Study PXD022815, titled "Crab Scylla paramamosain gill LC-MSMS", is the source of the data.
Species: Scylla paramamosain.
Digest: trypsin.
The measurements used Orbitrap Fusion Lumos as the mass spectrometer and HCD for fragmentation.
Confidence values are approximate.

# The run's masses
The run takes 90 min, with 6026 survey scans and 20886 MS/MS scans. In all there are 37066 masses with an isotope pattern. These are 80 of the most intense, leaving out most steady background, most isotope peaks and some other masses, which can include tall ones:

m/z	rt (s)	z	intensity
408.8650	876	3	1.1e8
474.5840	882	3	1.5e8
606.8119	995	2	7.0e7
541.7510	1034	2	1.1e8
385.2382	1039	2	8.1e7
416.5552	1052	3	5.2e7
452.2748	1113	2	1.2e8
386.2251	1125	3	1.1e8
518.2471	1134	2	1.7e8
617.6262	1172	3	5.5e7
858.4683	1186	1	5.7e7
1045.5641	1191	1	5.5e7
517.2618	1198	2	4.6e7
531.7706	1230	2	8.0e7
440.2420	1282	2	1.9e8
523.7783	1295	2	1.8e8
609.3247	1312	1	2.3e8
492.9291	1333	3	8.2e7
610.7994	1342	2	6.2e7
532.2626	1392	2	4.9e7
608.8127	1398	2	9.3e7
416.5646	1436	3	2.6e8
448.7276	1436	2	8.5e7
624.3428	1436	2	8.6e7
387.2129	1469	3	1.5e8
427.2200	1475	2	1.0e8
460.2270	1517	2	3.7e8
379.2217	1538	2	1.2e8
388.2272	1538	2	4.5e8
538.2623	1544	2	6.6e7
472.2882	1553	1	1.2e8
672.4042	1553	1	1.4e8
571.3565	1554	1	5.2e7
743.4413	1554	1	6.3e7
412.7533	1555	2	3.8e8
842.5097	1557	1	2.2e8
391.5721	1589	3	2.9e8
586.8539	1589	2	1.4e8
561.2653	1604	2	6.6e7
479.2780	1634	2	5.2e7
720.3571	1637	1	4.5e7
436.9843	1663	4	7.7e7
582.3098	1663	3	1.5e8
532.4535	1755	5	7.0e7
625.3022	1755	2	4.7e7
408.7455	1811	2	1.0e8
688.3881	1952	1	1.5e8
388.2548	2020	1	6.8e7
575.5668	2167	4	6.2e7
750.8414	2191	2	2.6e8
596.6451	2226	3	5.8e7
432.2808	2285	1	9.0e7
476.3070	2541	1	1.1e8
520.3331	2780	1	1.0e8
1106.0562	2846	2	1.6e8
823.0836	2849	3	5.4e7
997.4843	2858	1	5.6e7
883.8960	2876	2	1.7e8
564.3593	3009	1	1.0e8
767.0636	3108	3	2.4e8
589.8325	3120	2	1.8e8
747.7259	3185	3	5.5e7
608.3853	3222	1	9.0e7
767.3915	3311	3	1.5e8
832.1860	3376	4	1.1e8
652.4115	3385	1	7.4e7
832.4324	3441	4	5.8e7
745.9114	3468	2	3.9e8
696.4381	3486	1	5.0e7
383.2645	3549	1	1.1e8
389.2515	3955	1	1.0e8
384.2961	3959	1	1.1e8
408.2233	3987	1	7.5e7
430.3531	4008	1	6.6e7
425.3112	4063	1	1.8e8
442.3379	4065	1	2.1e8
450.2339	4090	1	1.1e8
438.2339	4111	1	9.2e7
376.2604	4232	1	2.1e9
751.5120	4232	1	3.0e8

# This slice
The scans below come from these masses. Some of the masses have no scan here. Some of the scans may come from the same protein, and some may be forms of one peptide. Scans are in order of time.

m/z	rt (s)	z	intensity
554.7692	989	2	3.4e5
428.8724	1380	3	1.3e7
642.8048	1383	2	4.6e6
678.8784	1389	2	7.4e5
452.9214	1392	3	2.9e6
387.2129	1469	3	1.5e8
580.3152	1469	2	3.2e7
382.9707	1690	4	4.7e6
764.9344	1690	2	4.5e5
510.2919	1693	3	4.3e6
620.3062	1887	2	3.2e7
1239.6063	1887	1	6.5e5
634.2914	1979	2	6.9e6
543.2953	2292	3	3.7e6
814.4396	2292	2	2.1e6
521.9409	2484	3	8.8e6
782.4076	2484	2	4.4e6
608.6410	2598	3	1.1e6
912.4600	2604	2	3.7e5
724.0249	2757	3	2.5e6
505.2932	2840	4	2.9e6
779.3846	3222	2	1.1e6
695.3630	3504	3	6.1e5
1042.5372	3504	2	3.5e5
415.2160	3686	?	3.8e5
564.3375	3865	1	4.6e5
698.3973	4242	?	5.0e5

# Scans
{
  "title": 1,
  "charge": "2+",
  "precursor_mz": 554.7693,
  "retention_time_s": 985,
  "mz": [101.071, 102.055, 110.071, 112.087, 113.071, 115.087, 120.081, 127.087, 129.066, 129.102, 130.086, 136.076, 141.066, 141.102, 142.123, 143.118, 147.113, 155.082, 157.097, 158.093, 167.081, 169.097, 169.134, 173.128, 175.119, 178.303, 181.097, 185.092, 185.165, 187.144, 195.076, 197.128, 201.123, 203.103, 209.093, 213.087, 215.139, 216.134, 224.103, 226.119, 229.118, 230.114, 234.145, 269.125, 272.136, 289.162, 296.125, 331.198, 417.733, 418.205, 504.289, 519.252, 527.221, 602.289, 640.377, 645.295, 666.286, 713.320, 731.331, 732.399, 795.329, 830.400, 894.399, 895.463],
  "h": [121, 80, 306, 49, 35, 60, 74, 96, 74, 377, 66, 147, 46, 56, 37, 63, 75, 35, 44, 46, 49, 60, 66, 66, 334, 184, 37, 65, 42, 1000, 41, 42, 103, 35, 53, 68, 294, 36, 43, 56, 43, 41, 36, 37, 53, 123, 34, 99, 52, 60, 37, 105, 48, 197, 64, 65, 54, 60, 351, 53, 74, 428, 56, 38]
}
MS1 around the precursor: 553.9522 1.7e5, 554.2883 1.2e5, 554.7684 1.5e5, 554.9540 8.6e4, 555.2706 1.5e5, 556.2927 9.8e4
Identified fragments:
| m/z | ion |
|---|---|
| 175.119 | y1 +R |
| 289.162 | y2 +N |
| 418.205 | y3 +E |
| 519.252 | y4 +T |
| 666.286 | y5 +M[Oxidation] |
| 795.329 | y6 +E |
| 894.399 | y7 +V |
| 215.139 | b2 +TL |
| 158.093 | y1-NH3 |
| 272.136 | y2-NH3 |
| 602.289 | y5-CH4SO |
| 731.331 | y6-CH4SO |
| 830.400 | y7-CH4SO |
| 197.128 | b2-H2O |
| 187.144 | a2 |
| 102.055 | imm. E |
| 112.087 | imm. R-NH3 |
ID: TLVEM[Oxidation]TENR (almost certain, 99%)
From: a variant or close relative of Cryptocyanin (O3P69_003805, A0AAW0UDB6)

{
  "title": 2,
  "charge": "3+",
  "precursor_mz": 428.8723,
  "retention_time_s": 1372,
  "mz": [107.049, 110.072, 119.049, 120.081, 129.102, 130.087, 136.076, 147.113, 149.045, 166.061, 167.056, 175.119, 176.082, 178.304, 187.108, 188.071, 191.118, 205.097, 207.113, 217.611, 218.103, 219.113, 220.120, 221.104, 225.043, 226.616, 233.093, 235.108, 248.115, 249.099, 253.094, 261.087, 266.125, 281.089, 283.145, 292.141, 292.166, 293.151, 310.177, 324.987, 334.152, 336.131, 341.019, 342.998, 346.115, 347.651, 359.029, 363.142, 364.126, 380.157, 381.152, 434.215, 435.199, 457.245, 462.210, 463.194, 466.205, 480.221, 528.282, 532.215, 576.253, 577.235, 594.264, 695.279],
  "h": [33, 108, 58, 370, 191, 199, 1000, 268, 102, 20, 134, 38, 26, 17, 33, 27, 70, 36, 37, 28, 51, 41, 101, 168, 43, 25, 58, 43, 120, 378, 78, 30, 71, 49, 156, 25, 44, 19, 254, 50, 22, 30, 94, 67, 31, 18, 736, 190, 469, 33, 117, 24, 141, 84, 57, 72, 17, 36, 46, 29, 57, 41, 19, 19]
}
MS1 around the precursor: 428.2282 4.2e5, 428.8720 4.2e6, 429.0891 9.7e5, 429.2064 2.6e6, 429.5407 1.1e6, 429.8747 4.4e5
Identified fragments:
| m/z | ion |
|---|---|
| 147.113 | y1 +K |
| 310.177 | y2 +Y |
| 457.245 | y3 +F |
| 528.282 | y4 +A |
| 266.125 | b2 +QH |
| 381.152 | b3 +D |
| 480.221 | b4 +V |
| 594.264 | b5 +N |
| 129.102 | y1-H2O |
| 130.087 | y1-NH3 |
| 292.166 | y2-H2O |
| 293.151 | y2-NH3 |
| 248.115 | b2-H2O |
| 249.099 | b2-NH3 |
| 363.142 | b3-H2O |
| 364.126 | b3-NH3 |
| 462.210 | b4-H2O |
| 463.194 | b4-NH3 |
| 576.253 | b5-H2O |
| 577.235 | b5-NH3 |
| 191.118 | int AF-CO |
| 207.113 | int YA-CO |
| 219.113 | int AF |
| 235.108 | int YA |
| 253.094 | int HD |
| 466.205 | int HDVN |
| 110.072 | imm. H |
| 120.081 | imm. F |
| 136.076 | imm. Y |
ID: QHDVNYAFYK (almost certain, 99%)
From: a variant or close relative of Cryptocyanin (O3P69_003805, A0AAW0UDB6)

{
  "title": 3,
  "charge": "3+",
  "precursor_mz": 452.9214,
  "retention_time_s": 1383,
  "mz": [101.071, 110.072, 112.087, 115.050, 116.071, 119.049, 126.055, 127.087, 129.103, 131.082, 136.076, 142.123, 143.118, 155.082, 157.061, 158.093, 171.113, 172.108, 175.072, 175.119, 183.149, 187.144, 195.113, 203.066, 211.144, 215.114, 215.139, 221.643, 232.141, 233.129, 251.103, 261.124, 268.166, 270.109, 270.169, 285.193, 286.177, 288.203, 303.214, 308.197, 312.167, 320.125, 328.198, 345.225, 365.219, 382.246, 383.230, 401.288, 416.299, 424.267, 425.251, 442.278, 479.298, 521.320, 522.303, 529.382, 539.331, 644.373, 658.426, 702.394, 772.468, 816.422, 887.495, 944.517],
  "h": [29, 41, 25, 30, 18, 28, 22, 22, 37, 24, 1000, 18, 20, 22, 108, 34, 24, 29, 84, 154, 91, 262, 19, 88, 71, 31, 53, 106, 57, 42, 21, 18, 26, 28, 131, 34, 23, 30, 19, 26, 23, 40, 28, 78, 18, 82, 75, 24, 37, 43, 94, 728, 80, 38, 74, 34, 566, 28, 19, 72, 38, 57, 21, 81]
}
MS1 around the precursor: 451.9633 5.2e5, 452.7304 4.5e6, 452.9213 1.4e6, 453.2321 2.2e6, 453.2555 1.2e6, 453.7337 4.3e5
Identified fragments:
| m/z | ion |
|---|---|
| 303.214 | y2 +RK |
| 416.299 | y3 +I |
| 529.382 | y4 +I |
| 658.426 | y5 +E |
| 772.468 | y6 +N |
| 887.495 | y7 +D |
| 944.517 | y8 +G |
| 215.139 | b2 +TL |
| 129.103 | y1-H2O |
| 187.144 | a2 |
| 112.087 | imm. R-NH3 |
ID: TLTPGDNEIIRK (highly likely, 90%)
From: a variant or close relative of Cryptocyanin (O3P69_003805, A0AAW0UDB6)

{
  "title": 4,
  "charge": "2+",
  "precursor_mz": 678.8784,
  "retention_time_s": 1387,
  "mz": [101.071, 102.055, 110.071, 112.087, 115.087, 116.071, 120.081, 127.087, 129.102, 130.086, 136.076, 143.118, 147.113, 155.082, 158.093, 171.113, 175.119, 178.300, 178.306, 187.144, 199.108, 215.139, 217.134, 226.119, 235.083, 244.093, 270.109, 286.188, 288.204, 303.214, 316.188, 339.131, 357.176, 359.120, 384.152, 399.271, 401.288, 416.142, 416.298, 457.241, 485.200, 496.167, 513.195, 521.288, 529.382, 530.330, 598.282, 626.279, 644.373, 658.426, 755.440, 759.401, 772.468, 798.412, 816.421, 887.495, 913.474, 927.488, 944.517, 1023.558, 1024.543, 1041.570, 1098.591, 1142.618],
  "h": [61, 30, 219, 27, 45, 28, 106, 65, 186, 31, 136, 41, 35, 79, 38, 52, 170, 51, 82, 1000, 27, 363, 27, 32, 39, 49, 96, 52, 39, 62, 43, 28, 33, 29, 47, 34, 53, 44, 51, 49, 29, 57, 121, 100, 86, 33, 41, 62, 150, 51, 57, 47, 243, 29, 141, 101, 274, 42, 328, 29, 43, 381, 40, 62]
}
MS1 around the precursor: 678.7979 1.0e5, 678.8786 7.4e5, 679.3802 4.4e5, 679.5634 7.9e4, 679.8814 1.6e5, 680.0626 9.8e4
The same neutral mass as scan 3, at another charge and at about the same time. The peaks in common include that scan's b2, y2, y3, y4, y5, y6, y7 and y8.
Identified fragments:
| m/z | ion |
|---|---|
| 147.113 | y1 +K |
| 303.214 | y2 +R |
| 416.298 | y3 +I |
| 529.382 | y4 +I |
| 658.426 | y5 +E |
| 772.468 | y6 +N |
| 887.495 | y7 +D |
| 944.517 | y8 +G |
| 1041.570 | y9 +P |
| 521.288 | y9^2 |
| 1142.618 | y10 +T |
| 215.139 | b2 +TL |
| 316.188 | b3 +T |
| 129.102 | y1-H2O |
| 130.086 | y1-NH3 |
| 286.188 | y2-NH3 |
| 399.271 | y3-NH3 |
| 755.440 | y6-NH3 |
| 927.488 | y8-NH3 |
| 1023.558 | y9-H2O |
| 1024.543 | y9-NH3 |
| 187.144 | a2 |
| 127.087 | int PG-CO |
| 155.082 | int PG |
| 171.113 | int TP-CO |
| 199.108 | int TP |
| 244.093 | int NE |
| 270.109 | int PGD |
| 357.176 | int NEI |
| 359.120 | int DNE |
| 384.152 | int PGDN |
| 416.142 | int GDNE |
| 513.195 | int PGDNE |
| 626.279 | int PGDNEI |
| 102.055 | imm. E |
| 112.087 | imm. R-NH3 |
ID: TLTPGDNEIIRK (almost certain, 99%)
From: a variant or close relative of Cryptocyanin (O3P69_003805, A0AAW0UDB6)

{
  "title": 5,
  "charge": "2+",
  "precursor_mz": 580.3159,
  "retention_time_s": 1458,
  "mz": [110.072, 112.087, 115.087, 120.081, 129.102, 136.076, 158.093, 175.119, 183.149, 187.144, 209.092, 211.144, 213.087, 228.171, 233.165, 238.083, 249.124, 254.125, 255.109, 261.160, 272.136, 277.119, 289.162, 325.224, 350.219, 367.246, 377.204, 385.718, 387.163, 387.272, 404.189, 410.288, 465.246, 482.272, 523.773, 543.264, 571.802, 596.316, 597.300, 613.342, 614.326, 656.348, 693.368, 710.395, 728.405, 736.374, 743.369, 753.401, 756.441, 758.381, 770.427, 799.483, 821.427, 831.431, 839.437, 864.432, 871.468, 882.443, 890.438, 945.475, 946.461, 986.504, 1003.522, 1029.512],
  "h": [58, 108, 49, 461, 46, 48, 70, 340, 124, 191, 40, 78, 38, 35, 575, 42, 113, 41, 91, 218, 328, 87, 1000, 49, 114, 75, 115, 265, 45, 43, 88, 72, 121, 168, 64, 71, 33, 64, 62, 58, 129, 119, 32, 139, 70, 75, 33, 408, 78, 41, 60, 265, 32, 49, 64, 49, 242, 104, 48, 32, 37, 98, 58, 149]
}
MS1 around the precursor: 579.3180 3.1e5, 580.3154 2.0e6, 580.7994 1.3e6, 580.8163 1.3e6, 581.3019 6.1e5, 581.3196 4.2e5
Identified fragments:
| m/z | ion |
|---|---|
| 175.119 | y1 +R |
| 289.162 | y2 +N |
| 404.189 | y3 +D |
| 770.427 | y6 +PLR |
| 385.718 | y6^2 |
| 523.773 | y8^2 +FE |
| 261.160 | b2 +IF |
| 756.441 | b6 |
| 871.468 | b7 +D |
| 158.093 | y1-NH3 |
| 272.136 | y2-NH3 |
| 387.163 | y3-NH3 |
| 543.264 | y4-NH3 |
| 656.348 | y5-NH3 |
| 753.401 | y6-NH3 |
| 377.204 | y6-NH3^2 |
| 882.443 | y7-NH3 |
| 1029.512 | y8-NH3 |
| 233.165 | a2 |
| 571.802 | prec-NH3^2 |
| 183.149 | int PL-CO |
| 211.144 | int PL |
| 249.124 | int FE-CO |
| 277.119 | int FE |
| 367.246 | int PLR |
| 482.272 | int PLRD |
| 596.316 | int PLRDN |
| 112.087 | imm. R-NH3 |
| 120.081 | imm. F |
ID: IFEPLRDNR (almost certain, 99%)
From: a variant or close relative of Cryptocyanin (O3P69_003805, A0AAW0UDB6)

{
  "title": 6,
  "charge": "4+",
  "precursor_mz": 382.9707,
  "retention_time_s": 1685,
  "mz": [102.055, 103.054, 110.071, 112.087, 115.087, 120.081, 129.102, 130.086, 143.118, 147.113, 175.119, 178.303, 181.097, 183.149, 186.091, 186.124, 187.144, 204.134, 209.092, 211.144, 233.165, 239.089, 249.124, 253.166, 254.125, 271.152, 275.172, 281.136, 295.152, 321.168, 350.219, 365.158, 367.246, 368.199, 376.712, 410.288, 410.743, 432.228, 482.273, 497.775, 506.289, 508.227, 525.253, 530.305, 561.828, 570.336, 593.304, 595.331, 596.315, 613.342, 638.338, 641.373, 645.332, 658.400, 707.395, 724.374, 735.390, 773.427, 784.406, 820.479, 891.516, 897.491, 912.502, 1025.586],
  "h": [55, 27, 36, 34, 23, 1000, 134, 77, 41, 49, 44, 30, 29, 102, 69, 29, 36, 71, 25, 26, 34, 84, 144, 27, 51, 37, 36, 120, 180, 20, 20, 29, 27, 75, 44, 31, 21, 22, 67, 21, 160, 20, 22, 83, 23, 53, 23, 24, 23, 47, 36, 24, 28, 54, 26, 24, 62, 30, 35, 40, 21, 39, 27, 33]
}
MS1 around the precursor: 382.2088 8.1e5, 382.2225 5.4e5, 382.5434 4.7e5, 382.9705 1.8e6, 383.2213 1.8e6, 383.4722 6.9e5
Compared with scan 5, the neutral mass is about 369.24 Da heavier. Moved by the same mass, divided by the ion's charge: that scan's y2 to 658.400 (y6 here), y3 to 773.427 (y7 here), y6^2 to 570.336 (y10^2 here).
Identified fragments:
| m/z | ion |
|---|---|
| 147.113 | y1 +K |
| 204.134 | y2 +G |
| 275.172 | y3 +A |
| 658.400 | y6 +NRL |
| 773.427 | y7 +D |
| 570.336 | y10^2 +PLR |
| 129.102 | y1-H2O |
| 130.086 | y1-NH3 |
| 186.124 | y2-H2O |
| 641.373 | y6-NH3 |
| 912.502 | y8-NH3 |
| 1025.586 | y9-NH3 |
| 561.828 | y10-NH3^2 |
| 233.165 | a2 |
| 367.246 | int PLR |
| 482.273 | int PLRD |
| 596.315 | int PLRDN |
| 102.055 | imm. E |
| 112.087 | imm. R-NH3 |
| 120.081 | imm. F |
ID: IFEPLRDNRLAGK (almost certain, 99%)
From: a variant or close relative of Cryptocyanin (O3P69_003805, A0AAW0UDB6)

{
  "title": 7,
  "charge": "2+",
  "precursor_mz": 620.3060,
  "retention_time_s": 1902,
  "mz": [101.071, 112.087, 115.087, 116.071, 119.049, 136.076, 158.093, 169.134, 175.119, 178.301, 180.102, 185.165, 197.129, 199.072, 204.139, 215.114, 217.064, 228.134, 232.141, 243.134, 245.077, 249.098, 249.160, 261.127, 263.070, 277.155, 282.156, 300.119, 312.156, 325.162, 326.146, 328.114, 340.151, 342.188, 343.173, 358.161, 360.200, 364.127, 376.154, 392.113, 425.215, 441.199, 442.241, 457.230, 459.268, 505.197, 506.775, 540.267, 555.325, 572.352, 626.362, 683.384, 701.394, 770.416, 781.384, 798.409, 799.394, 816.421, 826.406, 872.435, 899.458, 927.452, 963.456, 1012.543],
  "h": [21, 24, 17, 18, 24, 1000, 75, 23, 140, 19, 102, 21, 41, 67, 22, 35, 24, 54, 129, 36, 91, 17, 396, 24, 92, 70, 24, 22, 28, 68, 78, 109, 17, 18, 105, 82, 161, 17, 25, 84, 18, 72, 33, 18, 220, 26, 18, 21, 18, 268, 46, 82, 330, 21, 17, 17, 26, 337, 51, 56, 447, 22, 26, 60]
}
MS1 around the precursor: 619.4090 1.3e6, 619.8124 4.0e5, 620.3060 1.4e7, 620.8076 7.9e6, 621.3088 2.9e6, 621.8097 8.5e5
Identified fragments:
| m/z | ion |
|---|---|
| 175.119 | y1 +R |
| 232.141 | y2 +G |
| 360.200 | y3 +Q |
| 459.268 | y4 +V |
| 572.352 | y5 +L |
| 701.394 | y6 +E |
| 816.421 | y7 +D |
| 963.456 | y8 +M[Oxidation] |
| 277.155 | b2 +YL |
| 158.093 | y1-NH3 |
| 215.114 | y2-NH3 |
| 342.188 | y3-H2O |
| 343.173 | y3-NH3 |
| 442.241 | y4-NH3 |
| 555.325 | y5-NH3 |
| 683.384 | y6-H2O |
| 798.409 | y7-H2O |
| 799.394 | y7-NH3 |
| 899.458 | y8-CH4SO |
| 1012.543 | y9-CH4SO |
| 249.160 | a2 |
| 228.134 | int VQ |
| 243.134 | int EL |
| 245.077 | int DE |
| 261.127 | int LM[Oxidation] |
| 263.070 | int M[Oxidation]D |
| 340.151 | int DEL-H2O |
| 358.161 | int DEL |
| 376.154 | int LM[Oxidation]D |
| 392.113 | int M[Oxidation]DE |
| 457.230 | int DELV |
| 505.197 | int LM[Oxidation]DE |
| 101.071 | imm. Q |
| 112.087 | imm. R-NH3 |
| 136.076 | imm. Y |
ID: YLM[Oxidation]DELVQGR (almost certain, 99%)
From: a variant or close relative of Cryptocyanin (O3P69_003805, A0AAW0UDB6)

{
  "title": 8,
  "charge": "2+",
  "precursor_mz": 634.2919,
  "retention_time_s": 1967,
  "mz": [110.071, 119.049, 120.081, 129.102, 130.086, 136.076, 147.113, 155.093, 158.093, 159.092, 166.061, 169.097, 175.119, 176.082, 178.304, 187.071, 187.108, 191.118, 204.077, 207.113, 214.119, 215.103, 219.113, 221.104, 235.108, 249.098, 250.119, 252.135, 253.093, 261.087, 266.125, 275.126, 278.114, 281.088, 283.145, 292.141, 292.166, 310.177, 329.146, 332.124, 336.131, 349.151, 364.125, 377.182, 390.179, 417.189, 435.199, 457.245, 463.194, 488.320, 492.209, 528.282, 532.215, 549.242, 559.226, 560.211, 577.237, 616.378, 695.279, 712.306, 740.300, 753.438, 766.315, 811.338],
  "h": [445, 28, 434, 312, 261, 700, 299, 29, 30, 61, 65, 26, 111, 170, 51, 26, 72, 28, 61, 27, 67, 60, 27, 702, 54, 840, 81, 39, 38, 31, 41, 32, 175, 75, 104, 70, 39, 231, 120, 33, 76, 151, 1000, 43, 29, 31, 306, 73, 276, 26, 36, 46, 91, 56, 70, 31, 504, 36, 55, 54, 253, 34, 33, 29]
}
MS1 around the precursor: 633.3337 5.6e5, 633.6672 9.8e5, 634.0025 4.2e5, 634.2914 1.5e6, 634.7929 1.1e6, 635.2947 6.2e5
Compared with scan 2, the neutral mass is about 17.03 Da lighter. The peaks in common include scan 2's y1, y2, y3 and y4. Shifted by that mass: that scan's b2 to 249.098, b3 to 364.125, b4 to 463.194, b5 to 577.237.
Identified fragments:
| m/z | ion |
|---|---|
| 147.113 | y1 +K |
| 310.177 | y2 +Y |
| 457.245 | y3 +F |
| 528.282 | y4 +A |
| 249.098 | b2 +[Gln->pyro-Glu]-QH |
| 364.125 | b3 +D |
| 463.194 | b4 +V |
| 577.237 | b5 +N |
| 740.300 | b6 +Y |
| 811.338 | b7 +A |
| 129.102 | y1-H2O |
| 130.086 | y1-NH3 |
| 292.166 | y2-H2O |
| 559.226 | b5-H2O |
| 560.211 | b5-NH3 |
| 221.104 | a2 |
| 336.131 | a3 |
| 435.199 | a4 |
| 549.242 | a5 |
| 712.306 | a6 |
| 187.108 | int DV-CO |
| 191.118 | int AF-CO |
| 207.113 | int YA-CO |
| 214.119 | int VN |
| 215.103 | int DV |
| 219.113 | int AF |
| 235.108 | int YA |
| 250.119 | int NY-CO |
| 253.093 | int HD |
| 278.114 | int NY |
| 329.146 | int DVN |
| 349.151 | int NYA |
| 377.182 | int VNY |
| 492.209 | int DVNY |
| 110.071 | imm. H |
| 120.081 | imm. F |
| 136.076 | imm. Y |
ID: [Gln->pyro-Glu]-QHDVNYAFYK (almost certain, 99%)
From: a variant or close relative of Cryptocyanin (O3P69_003805, A0AAW0UDB6)

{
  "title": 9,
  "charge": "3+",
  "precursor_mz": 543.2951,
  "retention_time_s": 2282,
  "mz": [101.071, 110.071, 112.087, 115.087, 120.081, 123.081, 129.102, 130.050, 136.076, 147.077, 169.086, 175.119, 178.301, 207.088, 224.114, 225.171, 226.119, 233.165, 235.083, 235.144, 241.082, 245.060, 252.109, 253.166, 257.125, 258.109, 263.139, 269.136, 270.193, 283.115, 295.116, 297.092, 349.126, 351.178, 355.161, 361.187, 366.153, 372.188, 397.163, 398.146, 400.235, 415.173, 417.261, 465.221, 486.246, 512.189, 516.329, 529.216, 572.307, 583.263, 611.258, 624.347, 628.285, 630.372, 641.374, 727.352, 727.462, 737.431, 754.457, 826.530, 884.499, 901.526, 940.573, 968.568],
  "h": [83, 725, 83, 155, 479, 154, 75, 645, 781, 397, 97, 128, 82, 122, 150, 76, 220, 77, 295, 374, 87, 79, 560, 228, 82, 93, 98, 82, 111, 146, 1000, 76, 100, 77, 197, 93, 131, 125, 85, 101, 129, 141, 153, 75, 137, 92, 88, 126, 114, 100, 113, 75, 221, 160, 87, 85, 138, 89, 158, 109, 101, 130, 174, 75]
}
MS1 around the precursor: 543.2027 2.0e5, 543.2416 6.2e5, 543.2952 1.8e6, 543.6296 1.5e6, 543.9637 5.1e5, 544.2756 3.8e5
Identified fragments:
| m/z | ion |
|---|---|
| 147.077 | y1 +Q |
| 372.188 | y3 +PQ |
| 641.374 | y5 +RL |
| 754.457 | y6 +L |
| 901.526 | y7 +F |
| 263.139 | b2 +VY |
| 628.285 | b5 +NHN |
| 727.352 | b6 +V |
| 572.307 | b9^2 +FLR |
| 130.050 | y1-NH3 |
| 257.125 | y2-H2O |
| 258.109 | y2-NH3 |
| 355.161 | y3-NH3 |
| 624.347 | y5-NH3 |
| 737.431 | y6-NH3 |
| 884.499 | y7-NH3 |
| 611.258 | b5-NH3 |
| 235.144 | a2 |
| 224.114 | int NH-CO |
| 226.119 | int PQ |
| 252.109 | int NH |
| 270.193 | int LR |
| 351.178 | int HNV |
| 361.187 | int NVF |
| 366.153 | int NHN |
| 415.173 | int YNH |
| 417.261 | int FLR |
| 465.221 | int NHNV |
| 516.329 | int VFLR |
| 529.216 | int YNHN |
| 101.071 | imm. Q |
| 110.071 | imm. H |
| 112.087 | imm. R-NH3 |
| 120.081 | imm. F |
| 136.076 | imm. Y |
ID: VYNHNVFLRLPQQ (almost certain, 99%)
From: a variant or close relative of Cryptocyanin (O3P69_003805, A0AAW0UDB6)

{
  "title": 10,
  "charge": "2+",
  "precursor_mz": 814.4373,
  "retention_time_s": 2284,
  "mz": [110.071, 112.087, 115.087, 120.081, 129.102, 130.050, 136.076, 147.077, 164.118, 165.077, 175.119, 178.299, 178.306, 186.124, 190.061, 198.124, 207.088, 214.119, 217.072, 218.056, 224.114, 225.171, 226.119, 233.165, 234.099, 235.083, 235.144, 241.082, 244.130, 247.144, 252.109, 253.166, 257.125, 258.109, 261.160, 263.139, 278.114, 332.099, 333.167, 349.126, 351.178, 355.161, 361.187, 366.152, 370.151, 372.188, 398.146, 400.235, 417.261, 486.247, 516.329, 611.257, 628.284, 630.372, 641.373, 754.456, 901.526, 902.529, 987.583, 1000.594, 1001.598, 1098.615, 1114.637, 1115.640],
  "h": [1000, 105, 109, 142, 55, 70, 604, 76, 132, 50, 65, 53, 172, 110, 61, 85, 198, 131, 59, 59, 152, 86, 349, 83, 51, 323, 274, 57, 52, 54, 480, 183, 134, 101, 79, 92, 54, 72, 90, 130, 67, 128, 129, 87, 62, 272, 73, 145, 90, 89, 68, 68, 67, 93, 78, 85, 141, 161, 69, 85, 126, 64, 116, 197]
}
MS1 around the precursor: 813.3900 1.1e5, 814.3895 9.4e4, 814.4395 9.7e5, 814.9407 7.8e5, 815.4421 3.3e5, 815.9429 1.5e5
Same neutral mass as scan 9, at another charge and at about the same time. Recurring here: scan 9's b2, b5, y1, y3, y5, y6 and y7.
Identified fragments:
| m/z | ion |
|---|---|
| 147.077 | y1 +Q |
| 372.188 | y3 +PQ |
| 641.373 | y5 +RL |
| 754.456 | y6 +L |
| 901.526 | y7 +F |
| 1000.594 | y8 +V |
| 1114.637 | y9 +N |
| 263.139 | b2 +VY |
| 628.284 | b5 +NHN |
| 130.050 | y1-NH3 |
| 257.125 | y2-H2O |
| 258.109 | y2-NH3 |
| 355.161 | y3-NH3 |
| 611.257 | b5-NH3 |
| 235.144 | a2 |
| 351.178 | int HNV |
| 361.187 | int NVF |
| 366.152 | int NHN |
| 417.261 | int FLR |
| 516.329 | int VFLR |
| 110.071 | imm. H |
| 112.087 | imm. R-NH3 |
| 120.081 | imm. F |
| 136.076 | imm. Y |
| 902.529 | y7 13C |
ID: VYNHNVFLRLPQQ (almost certain, 99%)
From: a variant or close relative of Cryptocyanin (O3P69_003805, A0AAW0UDB6)

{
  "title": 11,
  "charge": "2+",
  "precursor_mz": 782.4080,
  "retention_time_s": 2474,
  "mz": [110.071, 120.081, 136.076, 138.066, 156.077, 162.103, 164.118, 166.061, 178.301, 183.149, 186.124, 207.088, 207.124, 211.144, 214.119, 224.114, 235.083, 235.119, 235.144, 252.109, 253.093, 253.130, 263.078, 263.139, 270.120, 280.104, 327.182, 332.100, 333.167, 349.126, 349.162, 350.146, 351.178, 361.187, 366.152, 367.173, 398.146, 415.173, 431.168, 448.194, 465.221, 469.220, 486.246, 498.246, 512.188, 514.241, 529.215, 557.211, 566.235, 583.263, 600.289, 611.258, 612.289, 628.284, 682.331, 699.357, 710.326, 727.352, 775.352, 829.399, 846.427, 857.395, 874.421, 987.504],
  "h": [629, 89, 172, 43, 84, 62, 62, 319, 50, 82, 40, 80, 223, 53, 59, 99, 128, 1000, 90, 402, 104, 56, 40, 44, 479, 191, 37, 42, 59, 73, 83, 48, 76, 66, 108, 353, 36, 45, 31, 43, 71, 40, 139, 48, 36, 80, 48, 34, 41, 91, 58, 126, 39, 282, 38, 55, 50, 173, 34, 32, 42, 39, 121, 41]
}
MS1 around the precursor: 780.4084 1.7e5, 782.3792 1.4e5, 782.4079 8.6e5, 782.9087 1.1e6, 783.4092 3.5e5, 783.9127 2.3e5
Identified fragments:
| m/z | ion |
|---|---|
| 270.120 | y2 +HN |
| 367.173 | y3 +P |
| 263.139 | b2 +VY |
| 514.241 | b4 +NH |
| 628.284 | b5 +N |
| 727.352 | b6 +V |
| 874.421 | b7 +F |
| 987.504 | b8 +I |
| 252.109 | y2-H2O |
| 253.093 | y2-NH3 |
| 349.162 | y3-H2O |
| 350.146 | y3-NH3 |
| 611.258 | b5-NH3 |
| 710.326 | b6-NH3 |
| 857.395 | b7-NH3 |
| 235.144 | a2 |
| 486.246 | a4 |
| 600.289 | a5 |
| 699.357 | a6 |
| 846.427 | a7 |
| 351.178 | int HNV |
| 361.187 | int NVF |
| 366.152 | int NHN |
| 415.173 | int YNH |
| 465.221 | int NHNV |
| 498.246 | int HNVF |
| 529.215 | int YNHN |
| 110.071 | imm. H |
| 120.081 | imm. F |
| 136.076 | imm. Y |
ID: VYNHNVFIPIPHN (almost certain, 99%)
From: a variant or close relative of Cryptocyanin (O3P69_003805, A0AAW0UDB6)

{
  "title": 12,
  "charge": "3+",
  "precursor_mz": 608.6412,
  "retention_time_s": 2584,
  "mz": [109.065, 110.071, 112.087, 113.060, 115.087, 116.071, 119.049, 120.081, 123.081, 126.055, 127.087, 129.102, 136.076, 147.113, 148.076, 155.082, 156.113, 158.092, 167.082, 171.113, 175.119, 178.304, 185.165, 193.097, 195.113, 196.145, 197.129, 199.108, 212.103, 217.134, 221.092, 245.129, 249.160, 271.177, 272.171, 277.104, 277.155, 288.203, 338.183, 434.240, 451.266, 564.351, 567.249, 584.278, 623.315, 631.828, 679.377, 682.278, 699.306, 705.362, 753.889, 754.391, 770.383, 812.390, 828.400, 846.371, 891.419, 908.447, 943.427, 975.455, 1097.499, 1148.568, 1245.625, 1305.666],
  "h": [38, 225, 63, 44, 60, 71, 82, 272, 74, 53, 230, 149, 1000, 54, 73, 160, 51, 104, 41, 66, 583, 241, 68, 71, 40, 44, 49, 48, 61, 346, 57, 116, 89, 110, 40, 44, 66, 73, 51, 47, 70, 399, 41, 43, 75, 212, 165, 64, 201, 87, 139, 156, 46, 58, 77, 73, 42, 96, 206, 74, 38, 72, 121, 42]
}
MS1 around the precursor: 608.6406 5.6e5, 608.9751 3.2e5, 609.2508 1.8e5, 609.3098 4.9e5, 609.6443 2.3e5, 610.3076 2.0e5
Identified fragments:
| m/z | ion |
|---|---|
| 175.119 | y1 +R |
| 288.203 | y2 +L |
| 451.266 | y3 +Y |
| 564.351 | y4 +I |
| 679.377 | y5 +D |
| 908.447 | y7 +ND |
| 631.828 | y10^2 +PTR |
| 705.362 | y11^2 +F |
| 753.889 | y12^2 +P |
| 221.092 | b2 +YG |
| 158.092 | y1-NH3 |
| 271.177 | y2-NH3 |
| 434.240 | y3-NH3 |
| 891.419 | y7-NH3 |
| 1148.568 | y9-NH3 |
| 1245.625 | y10-NH3 |
| 623.315 | y10-NH3^2 |
| 193.097 | a2 |
| 127.087 | int GP-CO |
| 155.082 | int GP |
| 171.113 | int PT-CO |
| 195.113 | int PP |
| 199.108 | int PT |
| 217.134 | int PF-CO |
| 245.129 | int PF |
| 249.160 | int IY-CO |
| 277.155 | int IY |
| 584.278 | int PTRND |
| 699.306 | int PTRNDD |
| 112.087 | imm. R-NH3 |
| 120.081 | imm. F |
| 136.076 | imm. Y |
| 754.391 | y12^2 13C |
ID: YGPPFPTRNDDIYLR (almost certain, 99%)
From: a variant or close relative of Cryptocyanin (O3P69_003805, A0AAW0UDB6)

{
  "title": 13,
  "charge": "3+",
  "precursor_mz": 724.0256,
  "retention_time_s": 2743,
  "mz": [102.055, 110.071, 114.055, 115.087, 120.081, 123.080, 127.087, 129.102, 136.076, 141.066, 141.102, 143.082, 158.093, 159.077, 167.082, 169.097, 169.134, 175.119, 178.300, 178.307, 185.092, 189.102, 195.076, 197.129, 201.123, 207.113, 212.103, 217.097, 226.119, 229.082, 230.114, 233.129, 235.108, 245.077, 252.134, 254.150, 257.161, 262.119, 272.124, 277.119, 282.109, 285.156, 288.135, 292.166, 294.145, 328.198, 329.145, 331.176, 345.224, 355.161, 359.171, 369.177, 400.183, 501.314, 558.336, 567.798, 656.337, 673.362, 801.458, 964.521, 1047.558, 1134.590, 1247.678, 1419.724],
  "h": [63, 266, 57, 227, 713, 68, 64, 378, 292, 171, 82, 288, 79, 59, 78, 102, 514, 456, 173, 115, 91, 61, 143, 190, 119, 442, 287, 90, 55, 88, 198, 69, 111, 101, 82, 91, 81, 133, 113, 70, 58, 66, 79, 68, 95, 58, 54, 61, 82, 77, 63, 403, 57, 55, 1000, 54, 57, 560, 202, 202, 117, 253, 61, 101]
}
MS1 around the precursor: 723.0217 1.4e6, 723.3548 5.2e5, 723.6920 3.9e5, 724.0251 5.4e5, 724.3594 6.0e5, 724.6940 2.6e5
Identified fragments:
| m/z | ion |
|---|---|
| 175.119 | y1 +R |
| 345.224 | y3 +AV |
| 501.314 | y5 +GV |
| 558.336 | y6 +G |
| 673.362 | y7 +D |
| 801.458 | y8 +K |
| 964.521 | y9 +Y |
| 656.337 | y12^2 +ISM[Oxidation] |
| 143.082 | b2 +AA |
| 230.114 | b3 +S |
| 158.093 | y1-NH3 |
| 257.161 | y2-NH3 |
| 328.198 | y3-NH3 |
| 1047.558 | y10-CH4SO |
| 1134.590 | y11-CH4SO |
| 1247.678 | y12-CH4SO |
| 1419.724 | y14-CH4SO |
| 212.103 | b3-H2O |
| 359.171 | b4-H2O |
| 115.087 | a2 |
| 141.066 | int AS-H2O |
| 159.077 | int AS |
| 169.134 | int PV-CO |
| 197.129 | int PV |
| 201.123 | int IS |
| 207.113 | int SF-CO |
| 217.097 | int SF-H2O |
| 235.108 | int SF |
| 254.150 | int PVG |
| 262.119 | int FN |
| 272.124 | int VGD |
| 285.156 | int GGVA |
| 292.166 | int YK |
| 329.145 | int DGGV |
| 369.177 | int PVGD |
| 120.081 | imm. F |
| 136.076 | imm. Y |
ID: AASFNPVGDISM[Oxidation]YKDGGVAVR (almost certain, 99%)
From: a variant or close relative of Cryptocyanin (O3P69_003805, A0AAW0UDB6)

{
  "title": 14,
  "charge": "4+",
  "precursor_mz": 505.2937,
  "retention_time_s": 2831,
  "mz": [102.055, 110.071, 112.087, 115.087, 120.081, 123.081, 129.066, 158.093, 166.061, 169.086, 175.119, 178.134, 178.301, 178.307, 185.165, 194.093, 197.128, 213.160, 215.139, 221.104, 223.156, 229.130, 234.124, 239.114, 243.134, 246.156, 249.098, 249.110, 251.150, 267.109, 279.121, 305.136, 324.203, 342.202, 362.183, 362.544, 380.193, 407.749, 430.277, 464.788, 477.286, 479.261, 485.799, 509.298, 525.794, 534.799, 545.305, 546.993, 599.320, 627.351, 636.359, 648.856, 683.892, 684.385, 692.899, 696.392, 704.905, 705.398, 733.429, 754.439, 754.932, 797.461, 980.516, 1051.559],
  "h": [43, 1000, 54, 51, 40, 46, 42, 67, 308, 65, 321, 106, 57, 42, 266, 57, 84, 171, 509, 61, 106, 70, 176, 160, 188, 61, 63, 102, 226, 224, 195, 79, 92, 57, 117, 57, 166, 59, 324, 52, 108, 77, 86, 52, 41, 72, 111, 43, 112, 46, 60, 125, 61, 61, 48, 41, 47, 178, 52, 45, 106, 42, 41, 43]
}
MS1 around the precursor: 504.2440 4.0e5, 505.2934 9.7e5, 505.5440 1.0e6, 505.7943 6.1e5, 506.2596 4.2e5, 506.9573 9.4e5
Identified fragments:
| m/z | ion |
|---|---|
| 175.119 | y1 +R |
| 246.156 | y2 +A |
| 430.277 | y4 +AI |
| 545.305 | y5 +D |
| 407.749 | y7^2 +IR |
| 485.799 | y8^2 +R |
| 324.203 | y8^3 |
| 362.544 | y9^3 +D |
| 509.298 | y13^3 |
| 546.993 | y14^3 +I |
| 251.150 | b2 +IH |
| 380.193 | b3 +E |
| 158.093 | y1-NH3 |
| 229.130 | y2-NH3 |
| 684.385 | y6-NH3 |
| 342.202 | y6-H2O^2 |
| 797.461 | y7-NH3 |
| 477.286 | y8-NH3^2 |
| 534.799 | y9-NH3^2 |
| 599.320 | y10-NH3^2 |
| 648.856 | y11-NH3^2 |
| 704.905 | y12-H2O^2 |
| 705.398 | y12-NH3^2 |
| 754.439 | y13-H2O^2 |
| 754.932 | y13-NH3^2 |
| 362.183 | b3-H2O |
| 223.156 | a2 |
| 185.165 | int IV-CO |
| 213.160 | int IV |
| 215.139 | int EI-CO |
| 239.114 | int HE-CO |
| 243.134 | int EI |
| 249.098 | int HE-H2O |
| 267.109 | int HE |
| 479.261 | int HEIV |
| 102.055 | imm. E |
| 110.071 | imm. H |
| 112.087 | imm. R-NH3 |
ID: IHEIVLVEDRIRDAIAR (almost certain, 99%)
From: a variant or close relative of Cryptocyanin (O3P69_003805, A0AAW0UDB6)

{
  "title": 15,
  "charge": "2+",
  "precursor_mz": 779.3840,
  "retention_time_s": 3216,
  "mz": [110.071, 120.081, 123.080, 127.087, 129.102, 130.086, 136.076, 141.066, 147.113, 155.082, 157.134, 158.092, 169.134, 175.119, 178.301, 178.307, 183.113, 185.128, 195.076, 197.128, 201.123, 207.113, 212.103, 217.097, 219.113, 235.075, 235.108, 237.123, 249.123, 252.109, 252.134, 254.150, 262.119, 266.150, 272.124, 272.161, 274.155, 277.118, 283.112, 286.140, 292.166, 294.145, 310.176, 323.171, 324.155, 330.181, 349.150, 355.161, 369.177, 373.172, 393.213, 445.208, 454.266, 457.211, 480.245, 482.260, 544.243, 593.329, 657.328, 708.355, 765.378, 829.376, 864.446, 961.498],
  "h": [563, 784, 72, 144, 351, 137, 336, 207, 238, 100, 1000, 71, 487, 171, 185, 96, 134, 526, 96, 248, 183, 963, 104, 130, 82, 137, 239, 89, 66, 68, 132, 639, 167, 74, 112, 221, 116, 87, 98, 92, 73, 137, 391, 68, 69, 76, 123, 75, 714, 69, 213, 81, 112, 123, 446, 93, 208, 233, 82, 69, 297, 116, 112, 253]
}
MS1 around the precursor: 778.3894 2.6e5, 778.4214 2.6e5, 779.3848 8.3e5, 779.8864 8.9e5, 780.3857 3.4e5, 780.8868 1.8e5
Identified fragments:
| m/z | ion |
|---|---|
| 147.113 | y1 +K |
| 310.176 | y2 +Y |
| 457.211 | y3 +M[Oxidation] |
| 544.243 | y4 +S |
| 657.328 | y5 +I |
| 829.376 | y7 +GD |
| 185.128 | b2 +AI |
| 272.161 | b3 +S |
| 129.102 | y1-H2O |
| 130.086 | y1-NH3 |
| 292.166 | y2-H2O |
| 393.213 | y3-CH4SO |
| 480.245 | y4-CH4SO |
| 593.329 | y5-CH4SO |
| 708.355 | y6-CH4SO |
| 765.378 | y7-CH4SO |
| 864.446 | y8-CH4SO |
| 961.498 | y9-CH4SO |
| 254.150 | b3-H2O |
| 157.134 | a2 |
| 272.124 | int VGD |
| 286.140 | int GDI |
| 349.150 | int SFN |
| 369.177 | int PVGD |
| 373.172 | int GDIS |
| 482.260 | int PVGDI |
| 120.081 | imm. F |
| 136.076 | imm. Y |
ID: AISFNPVGDISM[Oxidation]YK (almost certain, 99%)
From: a variant or close relative of Cryptocyanin (O3P69_003805, A0AAW0UDB6)

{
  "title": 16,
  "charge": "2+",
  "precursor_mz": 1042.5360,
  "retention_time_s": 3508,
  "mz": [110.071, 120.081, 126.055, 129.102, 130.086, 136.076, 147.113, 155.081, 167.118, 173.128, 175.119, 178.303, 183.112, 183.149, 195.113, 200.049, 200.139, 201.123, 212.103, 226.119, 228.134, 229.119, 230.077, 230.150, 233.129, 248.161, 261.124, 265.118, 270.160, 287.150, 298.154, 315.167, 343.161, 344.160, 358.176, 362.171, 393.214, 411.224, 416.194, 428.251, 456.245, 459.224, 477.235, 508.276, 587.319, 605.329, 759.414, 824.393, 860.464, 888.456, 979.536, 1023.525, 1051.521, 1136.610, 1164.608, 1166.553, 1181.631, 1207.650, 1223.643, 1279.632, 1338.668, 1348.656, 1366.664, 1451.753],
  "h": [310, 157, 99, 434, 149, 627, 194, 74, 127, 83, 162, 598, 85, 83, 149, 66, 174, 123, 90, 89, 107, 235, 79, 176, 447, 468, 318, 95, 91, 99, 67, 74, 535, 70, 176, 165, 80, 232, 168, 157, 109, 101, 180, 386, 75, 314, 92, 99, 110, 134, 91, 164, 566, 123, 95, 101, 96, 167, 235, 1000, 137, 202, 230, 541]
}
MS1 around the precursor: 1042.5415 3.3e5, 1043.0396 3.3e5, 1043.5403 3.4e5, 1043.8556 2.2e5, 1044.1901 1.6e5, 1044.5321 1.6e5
Identified fragments:
| m/z | ion |
|---|---|
| 147.113 | y1 +K |
| 248.161 | y2 +T |
| 411.224 | y3 +Y |
| 508.276 | y4 +P |
| 605.329 | y5 +P |
| 229.119 | b2 +ID |
| 343.161 | b3 +N |
| 456.245 | b4 +I |
| 759.414 | b6 +FR |
| 888.456 | b7 +E |
| 1051.521 | b8 +Y |
| 1164.608 | b9 +I |
| 1279.632 | b10 +D |
| 1366.664 | b11 +S |
| 129.102 | y1-H2O |
| 130.086 | y1-NH3 |
| 230.150 | y2-H2O |
| 393.214 | y3-H2O |
| 587.319 | y5-H2O |
| 1348.656 | b11-H2O |
| 201.123 | a2 |
| 315.167 | a3 |
| 428.251 | a4 |
| 860.464 | a7 |
| 1023.525 | a8 |
| 1136.610 | a9 |
| 1338.668 | a11 |
| 167.118 | int PP-CO |
| 195.113 | int PP |
| 200.139 | int NI-CO |
| 228.134 | int NI |
| 230.077 | int DN |
| 233.129 | int PY-CO |
| 261.124 | int PY |
| 265.118 | int YT |
| 344.160 | int PYT-H2O |
| 358.176 | int PPY |
| 362.171 | int PYT |
| 459.224 | int PPYT |
| 120.081 | imm. F |
| 136.076 | imm. Y |
ID: IDNIFREYIDSLPPYTK (almost certain, 99%)
From: a variant or close relative of Cryptocyanin (O3P69_003805, A0AAW0UDB6)

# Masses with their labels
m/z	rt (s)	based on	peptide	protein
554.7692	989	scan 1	TLVEM[Oxidation]TENR	a variant or close relative of Cryptocyanin (A0AAW0UDB6)
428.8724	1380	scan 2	QHDVNYAFYK	a variant or close relative of Cryptocyanin (A0AAW0UDB6)
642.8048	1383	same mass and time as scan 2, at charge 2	QHDVNYAFYK	a variant or close relative of Cryptocyanin (A0AAW0UDB6)
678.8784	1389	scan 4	TLTPGDNEIIRK	a variant or close relative of Cryptocyanin (A0AAW0UDB6)
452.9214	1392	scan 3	TLTPGDNEIIRK	a variant or close relative of Cryptocyanin (A0AAW0UDB6)
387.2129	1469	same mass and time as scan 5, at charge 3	IFEPLRDNR	a variant or close relative of Cryptocyanin (A0AAW0UDB6)
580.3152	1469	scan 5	IFEPLRDNR	a variant or close relative of Cryptocyanin (A0AAW0UDB6)
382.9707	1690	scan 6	IFEPLRDNRLAGK	a variant or close relative of Cryptocyanin (A0AAW0UDB6)
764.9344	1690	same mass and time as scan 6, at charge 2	IFEPLRDNRLAGK	a variant or close relative of Cryptocyanin (A0AAW0UDB6)
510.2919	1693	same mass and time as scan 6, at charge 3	IFEPLRDNRLAGK	a variant or close relative of Cryptocyanin (A0AAW0UDB6)
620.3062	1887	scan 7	YLM[Oxidation]DELVQGR	a variant or close relative of Cryptocyanin (A0AAW0UDB6)
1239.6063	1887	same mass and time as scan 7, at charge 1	YLM[Oxidation]DELVQGR	a variant or close relative of Cryptocyanin (A0AAW0UDB6)
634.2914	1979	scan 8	[Gln->pyro-Glu]-QHDVNYAFYK	a variant or close relative of Cryptocyanin (A0AAW0UDB6)
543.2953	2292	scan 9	VYNHNVFLRLPQQ	a variant or close relative of Cryptocyanin (A0AAW0UDB6)
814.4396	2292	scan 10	VYNHNVFLRLPQQ	a variant or close relative of Cryptocyanin (A0AAW0UDB6)
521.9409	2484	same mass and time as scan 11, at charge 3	VYNHNVFIPIPHN	a variant or close relative of Cryptocyanin (A0AAW0UDB6)
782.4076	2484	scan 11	VYNHNVFIPIPHN	a variant or close relative of Cryptocyanin (A0AAW0UDB6)
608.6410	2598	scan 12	YGPPFPTRNDDIYLR	a variant or close relative of Cryptocyanin (A0AAW0UDB6)
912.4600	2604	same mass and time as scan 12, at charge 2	YGPPFPTRNDDIYLR	a variant or close relative of Cryptocyanin (A0AAW0UDB6)
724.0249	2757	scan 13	AASFNPVGDISM[Oxidation]YKDGGVAVR	a variant or close relative of Cryptocyanin (A0AAW0UDB6)
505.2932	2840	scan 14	IHEIVLVEDRIRDAIAR	a variant or close relative of Cryptocyanin (A0AAW0UDB6)
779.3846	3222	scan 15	AISFNPVGDISM[Oxidation]YK	a variant or close relative of Cryptocyanin (A0AAW0UDB6)
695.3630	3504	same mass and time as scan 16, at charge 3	IDNIFREYIDSLPPYTK	a variant or close relative of Cryptocyanin (A0AAW0UDB6)
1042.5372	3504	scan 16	IDNIFREYIDSLPPYTK	a variant or close relative of Cryptocyanin (A0AAW0UDB6)
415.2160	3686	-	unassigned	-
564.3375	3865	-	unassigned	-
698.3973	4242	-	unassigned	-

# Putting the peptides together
- Scans 1, 2, 3, 4, 5, 6, 7, 8, 9, 10, 11, 12, 13, 14, 15 and 16: 13 peptides of Cryptocyanin (O3P69_003805, A0AAW0UDB6) or of its close relatives.